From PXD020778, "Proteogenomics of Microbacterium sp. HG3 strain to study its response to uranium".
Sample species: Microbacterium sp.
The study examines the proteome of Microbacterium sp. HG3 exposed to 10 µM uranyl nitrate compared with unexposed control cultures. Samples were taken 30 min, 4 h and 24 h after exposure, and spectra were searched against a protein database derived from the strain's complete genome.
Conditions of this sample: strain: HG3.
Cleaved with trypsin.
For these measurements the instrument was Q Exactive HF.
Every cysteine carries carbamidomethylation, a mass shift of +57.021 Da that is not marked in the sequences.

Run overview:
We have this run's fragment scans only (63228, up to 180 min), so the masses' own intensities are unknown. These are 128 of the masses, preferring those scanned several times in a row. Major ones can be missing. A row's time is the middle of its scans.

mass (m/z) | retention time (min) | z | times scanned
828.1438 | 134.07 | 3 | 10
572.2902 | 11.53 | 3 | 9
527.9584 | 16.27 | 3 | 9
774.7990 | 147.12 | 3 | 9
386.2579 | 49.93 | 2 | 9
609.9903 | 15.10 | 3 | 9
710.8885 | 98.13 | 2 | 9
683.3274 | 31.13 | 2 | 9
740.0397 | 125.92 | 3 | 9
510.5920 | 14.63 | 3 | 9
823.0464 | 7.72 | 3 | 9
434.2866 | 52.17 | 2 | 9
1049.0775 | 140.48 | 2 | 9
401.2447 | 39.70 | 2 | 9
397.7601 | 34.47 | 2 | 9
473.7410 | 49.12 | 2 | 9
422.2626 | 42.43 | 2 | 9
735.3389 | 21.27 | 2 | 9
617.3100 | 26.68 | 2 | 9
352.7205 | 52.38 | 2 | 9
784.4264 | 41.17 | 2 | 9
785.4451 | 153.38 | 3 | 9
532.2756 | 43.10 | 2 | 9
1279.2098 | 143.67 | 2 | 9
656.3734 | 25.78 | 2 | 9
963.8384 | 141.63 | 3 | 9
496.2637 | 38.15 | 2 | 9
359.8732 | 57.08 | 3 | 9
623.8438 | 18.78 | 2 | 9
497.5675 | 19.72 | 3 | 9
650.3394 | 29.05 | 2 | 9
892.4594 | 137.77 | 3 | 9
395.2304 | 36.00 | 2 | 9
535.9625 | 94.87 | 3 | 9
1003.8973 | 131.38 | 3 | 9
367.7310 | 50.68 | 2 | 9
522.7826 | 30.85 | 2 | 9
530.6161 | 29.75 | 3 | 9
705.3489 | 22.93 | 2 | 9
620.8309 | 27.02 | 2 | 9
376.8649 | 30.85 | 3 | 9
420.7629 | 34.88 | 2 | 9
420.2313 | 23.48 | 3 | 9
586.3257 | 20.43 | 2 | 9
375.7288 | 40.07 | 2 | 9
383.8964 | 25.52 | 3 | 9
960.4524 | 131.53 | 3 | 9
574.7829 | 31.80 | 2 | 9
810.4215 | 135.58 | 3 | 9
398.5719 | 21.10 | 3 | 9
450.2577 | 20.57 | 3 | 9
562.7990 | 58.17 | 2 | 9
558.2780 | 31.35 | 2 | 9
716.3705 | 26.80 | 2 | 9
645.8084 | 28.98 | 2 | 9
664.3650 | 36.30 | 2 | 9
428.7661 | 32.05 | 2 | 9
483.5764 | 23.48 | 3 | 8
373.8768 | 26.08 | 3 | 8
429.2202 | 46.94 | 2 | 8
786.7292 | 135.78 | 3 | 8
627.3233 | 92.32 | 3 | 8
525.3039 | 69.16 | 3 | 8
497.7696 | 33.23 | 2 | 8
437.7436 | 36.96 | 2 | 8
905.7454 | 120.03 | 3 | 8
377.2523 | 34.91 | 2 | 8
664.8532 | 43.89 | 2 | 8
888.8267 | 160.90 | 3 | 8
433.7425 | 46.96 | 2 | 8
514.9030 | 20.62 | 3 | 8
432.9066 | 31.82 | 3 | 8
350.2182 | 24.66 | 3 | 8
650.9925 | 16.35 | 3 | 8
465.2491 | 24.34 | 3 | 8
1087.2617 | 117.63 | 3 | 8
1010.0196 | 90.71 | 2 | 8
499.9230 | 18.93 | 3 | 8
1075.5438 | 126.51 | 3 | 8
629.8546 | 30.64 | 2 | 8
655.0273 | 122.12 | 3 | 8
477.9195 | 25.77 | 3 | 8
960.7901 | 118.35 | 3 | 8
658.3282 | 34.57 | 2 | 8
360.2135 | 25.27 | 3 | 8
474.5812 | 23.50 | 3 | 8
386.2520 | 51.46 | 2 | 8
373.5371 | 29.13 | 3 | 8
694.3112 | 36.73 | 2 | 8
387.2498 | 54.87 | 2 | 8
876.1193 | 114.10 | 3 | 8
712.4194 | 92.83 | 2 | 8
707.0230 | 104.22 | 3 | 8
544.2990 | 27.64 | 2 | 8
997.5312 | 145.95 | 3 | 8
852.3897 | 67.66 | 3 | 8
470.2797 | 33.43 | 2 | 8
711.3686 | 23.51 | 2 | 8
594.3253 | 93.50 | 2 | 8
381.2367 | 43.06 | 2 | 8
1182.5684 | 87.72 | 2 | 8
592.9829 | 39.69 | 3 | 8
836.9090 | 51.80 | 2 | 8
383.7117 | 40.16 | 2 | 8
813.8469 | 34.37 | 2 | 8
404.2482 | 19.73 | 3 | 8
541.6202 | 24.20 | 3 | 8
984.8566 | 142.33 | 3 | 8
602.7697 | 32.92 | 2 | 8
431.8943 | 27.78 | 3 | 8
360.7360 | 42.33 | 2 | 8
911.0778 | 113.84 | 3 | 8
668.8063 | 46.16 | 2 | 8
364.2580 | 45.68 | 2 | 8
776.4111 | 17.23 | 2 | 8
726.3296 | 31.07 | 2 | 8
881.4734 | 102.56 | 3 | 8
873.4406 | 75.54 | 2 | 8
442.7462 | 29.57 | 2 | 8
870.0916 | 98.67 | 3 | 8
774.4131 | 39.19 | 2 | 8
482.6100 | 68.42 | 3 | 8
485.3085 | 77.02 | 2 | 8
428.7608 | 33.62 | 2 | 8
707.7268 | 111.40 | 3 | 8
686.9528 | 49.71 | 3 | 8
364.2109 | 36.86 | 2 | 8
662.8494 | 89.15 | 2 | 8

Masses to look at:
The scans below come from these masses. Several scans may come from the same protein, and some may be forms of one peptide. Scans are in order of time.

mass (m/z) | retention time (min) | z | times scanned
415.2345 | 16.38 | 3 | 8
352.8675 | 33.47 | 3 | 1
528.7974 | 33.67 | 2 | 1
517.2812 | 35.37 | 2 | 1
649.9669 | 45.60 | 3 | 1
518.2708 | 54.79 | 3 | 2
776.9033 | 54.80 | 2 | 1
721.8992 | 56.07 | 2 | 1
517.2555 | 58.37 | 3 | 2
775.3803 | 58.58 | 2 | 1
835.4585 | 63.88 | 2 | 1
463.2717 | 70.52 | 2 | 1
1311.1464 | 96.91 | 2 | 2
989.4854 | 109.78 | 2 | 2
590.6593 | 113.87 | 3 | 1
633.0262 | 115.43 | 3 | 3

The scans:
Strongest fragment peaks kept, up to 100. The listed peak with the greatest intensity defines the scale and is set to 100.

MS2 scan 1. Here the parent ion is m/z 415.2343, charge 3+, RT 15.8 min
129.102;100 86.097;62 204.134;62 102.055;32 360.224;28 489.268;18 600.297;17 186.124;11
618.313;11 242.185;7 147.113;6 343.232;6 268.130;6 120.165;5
Peptide matches:
1. IKTPSVEEGVGK, 99%
Protein: Sugar ABC transporter ATP-binding protein (gguA, A0ACD4BAS7, Microbacterium maritypicum)
Marked peaks: 86.097: imm(L/I); 102.055: imm(E); 129.102: y1-H2O+; 147.113: y1+; 186.124: y2-H2O+; 204.134: y2+; 242.185: b2+; 343.232: b3+; 360.224: y4+; 489.268: y5+; 600.297: y6-H2O+; 618.313: y6+

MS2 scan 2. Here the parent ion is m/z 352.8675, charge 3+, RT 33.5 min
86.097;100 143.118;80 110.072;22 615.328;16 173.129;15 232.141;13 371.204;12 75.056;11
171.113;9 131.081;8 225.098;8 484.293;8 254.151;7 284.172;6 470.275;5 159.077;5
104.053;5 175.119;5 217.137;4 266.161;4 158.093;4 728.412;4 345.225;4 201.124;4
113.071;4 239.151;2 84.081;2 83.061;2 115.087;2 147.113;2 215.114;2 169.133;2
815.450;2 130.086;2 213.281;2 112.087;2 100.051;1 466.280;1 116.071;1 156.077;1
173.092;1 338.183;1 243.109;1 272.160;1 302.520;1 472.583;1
Peptide matches:
1. GIASIMISHK, 99%
Protein: Sugar ABC transporter ATP-binding protein (gguA, A0ACD4BAS7, Microbacterium maritypicum)
Marked peaks: 84.081: imm(K-NH3); 86.097: imm(L/I); 104.053: imm(M); 110.072: imm(H); 130.086: y1-NH3+; 131.081: internal AS-CO; 143.118: a2+; 147.113: y1+; 159.077: internal AS; 171.113: b2+; 173.129: internal SI-CO; 201.124: internal SI; 225.098: internal SH; 254.151: internal IAS-H2O; 266.161: y2-H2O+; 272.160: internal IAS; 284.172: y2+; 338.183: internal ISH; 371.204: y3+; 466.280: y4-H2O+; 484.293: y4+; 615.328: y5+; 728.412: y6+; 815.450: y7+

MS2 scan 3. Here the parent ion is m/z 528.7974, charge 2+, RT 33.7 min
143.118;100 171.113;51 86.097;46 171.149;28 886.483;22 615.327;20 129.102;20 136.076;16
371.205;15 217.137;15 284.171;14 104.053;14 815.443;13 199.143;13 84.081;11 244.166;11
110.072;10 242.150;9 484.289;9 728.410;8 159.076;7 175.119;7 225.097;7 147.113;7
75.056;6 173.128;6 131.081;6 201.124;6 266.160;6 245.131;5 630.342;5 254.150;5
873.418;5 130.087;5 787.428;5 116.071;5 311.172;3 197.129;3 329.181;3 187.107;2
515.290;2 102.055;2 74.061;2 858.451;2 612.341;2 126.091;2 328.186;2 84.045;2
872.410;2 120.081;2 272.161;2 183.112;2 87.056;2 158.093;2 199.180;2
Same neutral mass as scan 2, at another charge and at about the same time. Shared peaks include scan 2's b2+, y1+, y2+, y3+, y4+, y5+, y6+ and y7+.
Peptide matches:
1. GIASIMISHK, 99%
Protein: Sugar ABC transporter ATP-binding protein (gguA, A0ACD4BAS7, Microbacterium maritypicum)
Marked peaks: 84.081: imm(K-NH3); 86.097: imm(L/I); 104.053: imm(M); 110.072: imm(H); 129.102: y1-H2O+; 130.087: y1-NH3+; 131.081: internal AS-CO; 143.118: a2+; 147.113: y1+; 159.076: internal AS; 171.113: b2+; 173.128: internal SI-CO; 183.112: internal SI-H2O; 201.124: internal SI; 217.137: internal IM-CO; 225.097: internal SH; 242.150: b3+; 245.131: internal IM; 254.150: internal IAS-H2O; 266.160: y2-H2O+; 272.161: internal IAS; 284.171: y2+; 311.172: b4-H2O+; 329.181: b4+; 371.205: y3+; 484.289: y4+; 615.327: y5+; 728.410: y6+; 815.443: y7+; 886.483: y8+

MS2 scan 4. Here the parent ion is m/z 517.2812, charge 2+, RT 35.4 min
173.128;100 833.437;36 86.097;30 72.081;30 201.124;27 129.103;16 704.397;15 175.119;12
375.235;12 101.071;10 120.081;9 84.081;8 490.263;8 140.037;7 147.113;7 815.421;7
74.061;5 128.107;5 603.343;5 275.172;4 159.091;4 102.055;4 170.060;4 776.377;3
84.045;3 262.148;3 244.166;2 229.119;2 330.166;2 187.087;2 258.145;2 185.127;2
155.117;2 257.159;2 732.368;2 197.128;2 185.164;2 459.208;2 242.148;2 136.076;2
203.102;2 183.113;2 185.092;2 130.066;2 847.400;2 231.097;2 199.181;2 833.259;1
Peptide matches:
1. TVETLDISR, 99%
Protein: Sugar ABC transporter ATP-binding protein (gguA, A0ACD4BAS7, Microbacterium maritypicum)
Marked peaks: 72.081: imm(V); 74.061: a1+; 84.045: imm(E-H2O); 86.097: imm(L/I); 102.055: imm(E); 173.128: a2+; 175.119: y1+; 183.113: b2-H2O+; 201.124: b2+; 203.102: internal ET-CO; 229.119: internal VE; 231.097: internal ET; 262.148: y2+; 330.166: b3+; 375.235: y3+; 459.208: internal ETLD; 490.263: y4+; 603.343: y5+; 704.397: y6+; 815.421: y7-H2O+; 833.437: y7+

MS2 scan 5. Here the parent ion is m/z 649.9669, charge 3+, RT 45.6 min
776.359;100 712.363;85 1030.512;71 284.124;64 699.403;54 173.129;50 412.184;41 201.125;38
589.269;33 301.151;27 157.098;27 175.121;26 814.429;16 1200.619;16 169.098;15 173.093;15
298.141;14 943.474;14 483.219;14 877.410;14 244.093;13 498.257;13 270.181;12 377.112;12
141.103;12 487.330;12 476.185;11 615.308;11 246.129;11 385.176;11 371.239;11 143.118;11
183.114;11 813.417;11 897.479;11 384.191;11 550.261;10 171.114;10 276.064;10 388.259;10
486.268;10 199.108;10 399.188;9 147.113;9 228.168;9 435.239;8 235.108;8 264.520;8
Peptide matches:
1. VTDCIPADQATPEDLM[+15.9949]R, 99%
Protein: Sugar ABC transporter ATP-binding protein (gguA, A0ACD4BAS7, Microbacterium maritypicum)
Marked peaks: 173.129: a2+; 175.121: y1+; 183.114: b2-H2O+; 201.125: b2+; 284.124: internal PAD; 298.141: b3-H2O+; 301.151: internal QAT; 371.239: y3-CH4SO+; 377.112: internal TDC; 399.188: internal ATPE; 412.184: internal PADQ; 435.239: y3+; 476.185: b4+; 483.219: internal PADQA; 486.268: y4-CH4SO+; 550.261: y4+; 589.269: b5+; 615.308: y5-CH4SO+; 712.363: y6-CH4SO+; 776.359: y6+; 813.417: y7-CH4SO+; 877.410: y7+
Likely co-fragmented peptide: VGLSEDPDVQIK (2+), giving 147.113: y1+; 157.098: b2+; 270.181: b3+; 388.259: y3+; 699.403: y6+; 814.429: y7+; 943.474: y8+; 1030.512: y9+; 1200.619: y11+

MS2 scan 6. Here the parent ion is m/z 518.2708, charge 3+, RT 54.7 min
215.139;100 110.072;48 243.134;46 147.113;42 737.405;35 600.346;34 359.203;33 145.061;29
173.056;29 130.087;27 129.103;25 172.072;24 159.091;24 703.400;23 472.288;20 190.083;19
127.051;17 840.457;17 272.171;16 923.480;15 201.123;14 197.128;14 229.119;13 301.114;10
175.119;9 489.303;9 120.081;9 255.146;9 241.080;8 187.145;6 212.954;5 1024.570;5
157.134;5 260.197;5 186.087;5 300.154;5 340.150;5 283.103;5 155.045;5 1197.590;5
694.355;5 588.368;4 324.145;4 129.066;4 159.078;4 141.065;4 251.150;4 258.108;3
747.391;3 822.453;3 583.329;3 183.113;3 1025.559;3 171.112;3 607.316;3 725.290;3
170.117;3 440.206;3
Peptide matches:
1. DGQEVALHDVASAIK, 99%
Protein: Sugar ABC transporter ATP-binding protein (gguA, A0ACD4BAS7, Microbacterium maritypicum)
Marked peaks: 110.072: imm(H); 129.103: y1-H2O+; 130.087: y1-NH3+; 145.061: a2+; 147.113: y1+; 155.045: b2-H2O+; 173.056: b2+; 201.123: y4-NH3++; 260.197: y2+; 283.103: b3-H2O+; 300.154: internal EVA; 301.114: b3+; 489.303: y5+; 588.368: y6+; 703.400: y7+; 822.453: y8-H2O+; 840.457: y8+; 1024.570: y10+
Likely co-fragmented peptide: LELDGTWHQISPR (3+), giving 175.119: y1+; 243.134: b2+; 272.171: y2+; 359.203: y3+; 472.288: y4+; 600.346: y5+; 737.405: y6+; 923.480: y7+

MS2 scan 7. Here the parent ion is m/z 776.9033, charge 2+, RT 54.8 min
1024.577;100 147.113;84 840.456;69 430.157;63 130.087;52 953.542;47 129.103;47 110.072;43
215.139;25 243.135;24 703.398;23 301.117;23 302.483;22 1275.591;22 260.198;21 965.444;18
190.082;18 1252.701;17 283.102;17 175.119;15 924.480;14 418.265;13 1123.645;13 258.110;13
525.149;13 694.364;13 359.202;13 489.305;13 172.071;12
Same neutral mass as scan 6, in a different charge state and at about the same time. Recurring here: that scan's b3+, y1+, y2+, y5+, y7+, y8+ and y10+.
Peptide matches:
1. DGQEVALHDVASAIK, 99%
Protein: Sugar ABC transporter ATP-binding protein (gguA, A0ACD4BAS7, Microbacterium maritypicum)
Marked peaks: 110.072: imm(H); 129.103: y1-H2O+; 130.087: y1-NH3+; 147.113: y1+; 258.110: internal QE; 260.198: y2+; 283.102: b3-H2O+; 301.117: b3+; 418.265: y4+; 430.157: b4+; 489.305: y5+; 703.398: y7+; 840.456: y8+; 953.542: y9+; 965.444: b9+; 1024.577: y10+; 1123.645: y11+; 1252.701: y12+; 1275.591: b13-H2O+

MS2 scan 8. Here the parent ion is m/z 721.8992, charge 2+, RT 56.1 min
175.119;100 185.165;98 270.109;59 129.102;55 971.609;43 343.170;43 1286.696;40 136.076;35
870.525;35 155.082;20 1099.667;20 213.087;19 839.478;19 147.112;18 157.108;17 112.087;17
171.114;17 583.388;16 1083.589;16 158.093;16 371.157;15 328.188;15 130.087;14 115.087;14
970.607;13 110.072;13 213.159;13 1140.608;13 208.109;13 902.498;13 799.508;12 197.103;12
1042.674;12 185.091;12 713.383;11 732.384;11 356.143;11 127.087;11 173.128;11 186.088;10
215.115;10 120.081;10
Peptide matches:
1. RGEVVGIAGLMGAGR, 99%
Protein: Sugar ABC transporter ATP-binding protein (gguA, A0ACD4BAS7, Microbacterium maritypicum)
Marked peaks: 112.087: imm(R-NH3); 157.108: y1-H2O+; 158.093: y1-NH3+; 175.119: y1+; 186.088: internal GAG; 197.103: b2-NH3+; 215.115: y2-NH3+; 328.188: internal EVV; 343.170: b3+; 713.383: prec-NH3++; 732.384: y8+; 839.478: b9+; 902.498: y10+; 1083.589: b11+; 1140.608: b12+; 1286.696: y14+

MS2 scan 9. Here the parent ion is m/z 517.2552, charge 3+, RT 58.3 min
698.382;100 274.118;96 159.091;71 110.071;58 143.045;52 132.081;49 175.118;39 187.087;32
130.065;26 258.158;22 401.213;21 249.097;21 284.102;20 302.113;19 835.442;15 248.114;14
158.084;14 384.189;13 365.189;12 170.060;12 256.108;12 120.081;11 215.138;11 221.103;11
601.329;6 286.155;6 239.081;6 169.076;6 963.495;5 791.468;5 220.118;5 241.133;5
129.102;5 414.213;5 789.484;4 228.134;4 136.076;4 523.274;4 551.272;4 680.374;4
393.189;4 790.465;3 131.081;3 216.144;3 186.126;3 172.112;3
Peptide matches:
1. DWWVQHPTVPER, 98%
Protein: Sugar ABC transporter ATP-binding protein (gguA, A0ACD4BAS7, Microbacterium maritypicum)
Marked peaks: 110.071: imm(H); 159.091: imm(W); 175.118: y1+; 228.134: internal VQ; 258.158: internal WV-CO; 274.118: a2+; 284.102: b2-H2O+; 286.155: internal WV; 302.113: b2+; 365.189: internal VQH; 384.189: y3-NH3+; 401.213: y3+; 414.213: internal WVQ; 523.274: y9-NH3++; 551.272: internal WVQH; 601.329: y5+; 680.374: y6-H2O+; 698.382: y6+; 835.442: y7+; 963.495: y8+

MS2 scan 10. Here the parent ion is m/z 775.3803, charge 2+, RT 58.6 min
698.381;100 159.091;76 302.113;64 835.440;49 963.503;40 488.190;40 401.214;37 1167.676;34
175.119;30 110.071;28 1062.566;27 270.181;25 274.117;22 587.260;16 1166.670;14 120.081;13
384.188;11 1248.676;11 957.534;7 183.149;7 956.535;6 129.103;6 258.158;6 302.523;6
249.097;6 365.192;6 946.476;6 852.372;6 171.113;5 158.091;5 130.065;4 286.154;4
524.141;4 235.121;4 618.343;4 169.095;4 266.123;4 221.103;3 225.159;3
Same neutral mass as scan 9, at another charge and at about the same time. Recurring here: that scan's b2+, y1+, y3+, y6+, y7+ and y8+.
Peptide matches:
1. DWWVQHPTVPER, 99%
Protein: Sugar ABC transporter ATP-binding protein (gguA, A0ACD4BAS7, Microbacterium maritypicum)
Marked peaks: 110.071: imm(H); 158.091: y1-NH3+; 159.091: imm(W); 175.119: y1+; 235.121: internal HP; 258.158: internal WV-CO; 266.123: internal QH; 274.117: a2+; 286.154: internal WV; 302.113: b2+; 365.192: internal VQH; 384.188: y3-NH3+; 401.214: y3+; 488.190: b3+; 587.260: b4+; 698.381: y6+; 835.440: y7+; 852.372: b6+; 946.476: y8-NH3+; 963.503: y8+; 1062.566: y9+

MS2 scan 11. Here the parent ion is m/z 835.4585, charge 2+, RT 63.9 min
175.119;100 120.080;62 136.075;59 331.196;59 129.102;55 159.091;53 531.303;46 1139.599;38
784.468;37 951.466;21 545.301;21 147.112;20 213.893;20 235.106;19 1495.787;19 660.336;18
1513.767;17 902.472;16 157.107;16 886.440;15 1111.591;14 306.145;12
Peptide matches:
1. RTGLSIGVPEEVAWR, 90%
Marked peaks: 157.107: y1-H2O+; 159.091: imm(W); 175.119: y1+; 531.303: y4+; 784.468: b8+; 886.440: y7+; 1139.599: b11+; 1495.787: b14+

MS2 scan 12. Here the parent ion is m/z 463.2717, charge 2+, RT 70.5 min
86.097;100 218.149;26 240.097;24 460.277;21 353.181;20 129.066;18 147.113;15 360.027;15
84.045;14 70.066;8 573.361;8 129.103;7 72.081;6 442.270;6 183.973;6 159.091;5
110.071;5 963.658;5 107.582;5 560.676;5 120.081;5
Peptide matches:
1. [-17.0265]-QQLIEIAK, 99%
Protein: Sugar ABC transporter ATP-binding protein (gguA, A0ACD4BAS7, Microbacterium maritypicum)
Marked peaks: 84.045: a1+; 86.097: imm(L/I); 129.103: y1-H2O+; 147.113: y1+; 218.149: y2+; 240.097: b2+; 353.181: b3+; 442.270: y4-H2O+; 460.277: y4+; 573.361: y5+

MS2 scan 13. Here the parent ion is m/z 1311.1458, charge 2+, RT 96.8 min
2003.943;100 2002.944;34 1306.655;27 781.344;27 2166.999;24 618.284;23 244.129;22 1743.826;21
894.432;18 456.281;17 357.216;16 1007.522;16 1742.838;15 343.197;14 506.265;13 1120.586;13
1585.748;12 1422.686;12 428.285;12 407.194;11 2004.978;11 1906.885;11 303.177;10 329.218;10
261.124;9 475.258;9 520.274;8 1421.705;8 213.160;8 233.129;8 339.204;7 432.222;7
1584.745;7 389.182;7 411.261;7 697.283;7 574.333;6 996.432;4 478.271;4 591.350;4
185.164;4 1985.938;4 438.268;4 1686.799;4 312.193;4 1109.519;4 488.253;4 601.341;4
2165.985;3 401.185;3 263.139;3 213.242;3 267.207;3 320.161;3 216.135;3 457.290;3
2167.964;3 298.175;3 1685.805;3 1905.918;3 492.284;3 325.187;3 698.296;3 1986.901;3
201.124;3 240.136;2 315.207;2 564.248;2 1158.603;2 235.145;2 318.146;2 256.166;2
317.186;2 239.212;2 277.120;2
Peptide matches:
1. VLSGVYPYGTYDGEILLYGEEQR, 99%
Protein: Sugar ABC transporter ATP-binding protein (gguA, A0ACD4BAS7, Microbacterium maritypicum)
Marked peaks: 185.164: a2+; 213.160: b2+; 244.129: internal SGV; 303.177: y2+; 318.146: internal PYG; 320.161: internal GVY; 329.218: a4+; 339.204: b4-H2O+; 357.216: b4+; 407.194: internal SGVY; 428.285: a5+; 432.222: y3+; 438.268: b5-H2O+; 456.281: b5+; 601.341: b6-H2O+; 618.284: y5+; 697.283: internal PYGTYD; 781.344: y6+; 894.432: y7+; 1007.522: y8+; 1120.586: y9+; 1306.655: y11+; 1421.705: y12+; 1584.745: y13+; 1585.748: y13+ isotope; 1685.805: y14+; 1686.799: y14+ isotope; 1742.838: y15+; 1905.918: y16+; 1985.938: y17-NH3+; 2002.944: y17+; 2165.985: y18+

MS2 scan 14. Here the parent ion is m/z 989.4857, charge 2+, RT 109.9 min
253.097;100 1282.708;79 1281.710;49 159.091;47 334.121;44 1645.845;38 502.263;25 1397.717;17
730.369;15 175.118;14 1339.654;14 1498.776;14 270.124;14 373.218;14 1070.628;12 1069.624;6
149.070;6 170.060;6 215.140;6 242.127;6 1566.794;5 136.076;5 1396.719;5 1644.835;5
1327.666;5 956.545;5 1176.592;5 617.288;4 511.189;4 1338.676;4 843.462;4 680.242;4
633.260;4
Peptide matches:
1. WM[+15.9949]FTDPDLLILDEPTR, 99%
Protein: Sugar ABC transporter ATP-binding protein (gguA, A0ACD4BAS7, Microbacterium maritypicum)
Marked peaks: 159.091: imm(W); 175.118: y1+; 270.124: b2-CH4SO+; 334.121: b2+; 373.218: y3+; 502.263: y4+; 617.288: y5+; 730.369: y6+; 843.462: y7+; 956.545: y8+; 1069.624: y9+; 1281.710: y11+; 1396.719: y12+; 1644.835: y14+

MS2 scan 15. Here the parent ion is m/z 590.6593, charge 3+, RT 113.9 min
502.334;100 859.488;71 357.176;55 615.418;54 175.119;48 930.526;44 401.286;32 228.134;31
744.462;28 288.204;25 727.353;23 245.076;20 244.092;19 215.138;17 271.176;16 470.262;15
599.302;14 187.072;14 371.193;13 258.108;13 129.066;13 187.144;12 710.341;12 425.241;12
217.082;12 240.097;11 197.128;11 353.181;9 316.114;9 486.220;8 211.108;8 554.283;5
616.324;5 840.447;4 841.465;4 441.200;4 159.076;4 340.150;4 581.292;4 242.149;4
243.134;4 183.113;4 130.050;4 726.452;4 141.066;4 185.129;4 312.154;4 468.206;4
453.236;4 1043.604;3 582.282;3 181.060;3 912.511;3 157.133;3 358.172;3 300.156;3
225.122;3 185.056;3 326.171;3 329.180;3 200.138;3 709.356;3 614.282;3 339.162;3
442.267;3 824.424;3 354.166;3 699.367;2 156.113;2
Peptide matches:
1. LNEIEQIADEITIIR, 99%
Protein: Sugar ABC transporter ATP-binding protein (gguA, A0ACD4BAS7, Microbacterium maritypicum)
Marked peaks: 157.133: internal IA-CO; 159.076: internal AD-CO; 175.119: y1+; 185.129: internal IA; 187.072: internal AD; 187.144: internal IT-CO; 197.128: internal IT-H2O; 200.138: a2+; 211.108: b2-NH3+; 215.138: internal IT; 217.082: internal DE-CO; 225.122: internal EI-H2O; 228.134: b2+; 240.097: internal EQ-H2O; 242.149: internal QI; 243.134: internal EI; 244.092: internal NE; 245.076: internal DE; 258.108: internal EQ; 271.176: y2-NH3+; 288.204: y2+; 300.156: internal IAD; 316.114: internal ADE; 329.180: a3+; 339.162: b3-H2O+; 340.150: b3-NH3+; 353.181: internal IEQ-H2O; 357.176: b3+; 371.193: internal IEQ; 401.286: y3+; 442.267: a4+; 453.236: b4-NH3+; 470.262: b4+; 486.220: internal NEIE; 502.334: y4+; 581.292: b5-H2O+; 582.282: b5-NH3+; 599.302: b5+; 615.418: y5+; 709.356: b6-H2O+; 710.341: b6-NH3+; 726.452: y6-H2O+; 744.462: y6+; 840.447: b7+; 859.488: y7+; 912.511: y8-H2O+; 930.526: y8+; 1043.604: y9+

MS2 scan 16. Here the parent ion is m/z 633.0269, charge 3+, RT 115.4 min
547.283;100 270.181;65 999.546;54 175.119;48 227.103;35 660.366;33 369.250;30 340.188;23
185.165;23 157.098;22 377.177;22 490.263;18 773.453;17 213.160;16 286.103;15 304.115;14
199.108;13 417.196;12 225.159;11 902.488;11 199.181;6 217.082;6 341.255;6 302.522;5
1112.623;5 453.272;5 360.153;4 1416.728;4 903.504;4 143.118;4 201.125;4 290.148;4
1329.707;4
Peptide matches:
1. GVIVISSELPELLGISDR, 99%
Protein: Sugar ABC transporter ATP-binding protein (gguA, A0ACD4BAS7, Microbacterium maritypicum)
Marked peaks: 157.098: b2+; 175.119: y1+; 185.165: internal VI-CO; 199.108: internal PE-CO; 201.125: internal IS; 213.160: internal VI; 217.082: internal SE; 227.103: internal PE; 270.181: b3+; 286.103: internal SSE-H2O; 290.148: y2+; 304.115: internal SSE; 340.188: internal ELP; 341.255: a4+; 360.153: y3-NH3+; 369.250: b4+; 377.177: y3+; 417.196: internal ISSE; 453.272: internal LPEL; 490.263: y4+; 547.283: y5+; 660.366: y6+; 773.453: y7+; 902.488: y8+; 999.546: y9+; 1112.623: y10+

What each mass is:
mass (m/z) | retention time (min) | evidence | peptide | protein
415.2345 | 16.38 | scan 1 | IKTPSVEEGVGK | gguA
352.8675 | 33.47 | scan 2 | GIASIMISHK | gguA
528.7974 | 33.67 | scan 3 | GIASIMISHK | gguA
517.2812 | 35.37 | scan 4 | TVETLDISR | gguA
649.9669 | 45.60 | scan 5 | VTDCIPADQATPEDLM[+15.9949]R | gguA
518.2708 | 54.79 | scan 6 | DGQEVALHDVASAIK | gguA
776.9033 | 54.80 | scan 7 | DGQEVALHDVASAIK | gguA
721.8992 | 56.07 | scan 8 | RGEVVGIAGLMGAGR | gguA
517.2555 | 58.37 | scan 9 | DWWVQHPTVPER | gguA
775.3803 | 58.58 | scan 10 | DWWVQHPTVPER | gguA
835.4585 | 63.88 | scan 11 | RTGLSIGVPEEVAWR | -
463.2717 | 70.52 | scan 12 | [-17.0265]-QQLIEIAK | gguA
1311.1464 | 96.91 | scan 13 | VLSGVYPYGTYDGEILLYGEEQR | gguA
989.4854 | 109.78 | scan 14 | WM[+15.9949]FTDPDLLILDEPTR | gguA
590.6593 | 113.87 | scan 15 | LNEIEQIADEITIIR | gguA
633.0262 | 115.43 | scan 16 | GVIVISSELPELLGISDR | gguA

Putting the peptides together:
- Scans 1, 2, 3, 4, 5, 6, 7, 8, 9, 10, 12, 13, 14, 15 and 16: 12 peptides of Sugar ABC transporter ATP-binding protein (gguA, A0ACD4BAS7, Microbacterium maritypicum). These scans cover residues 50-72, 149-156, 193-217, 221-229, 266-277, 289-303, 326-340, 397-408, 422-437, 460-477 and 486-502 of its 513 residues.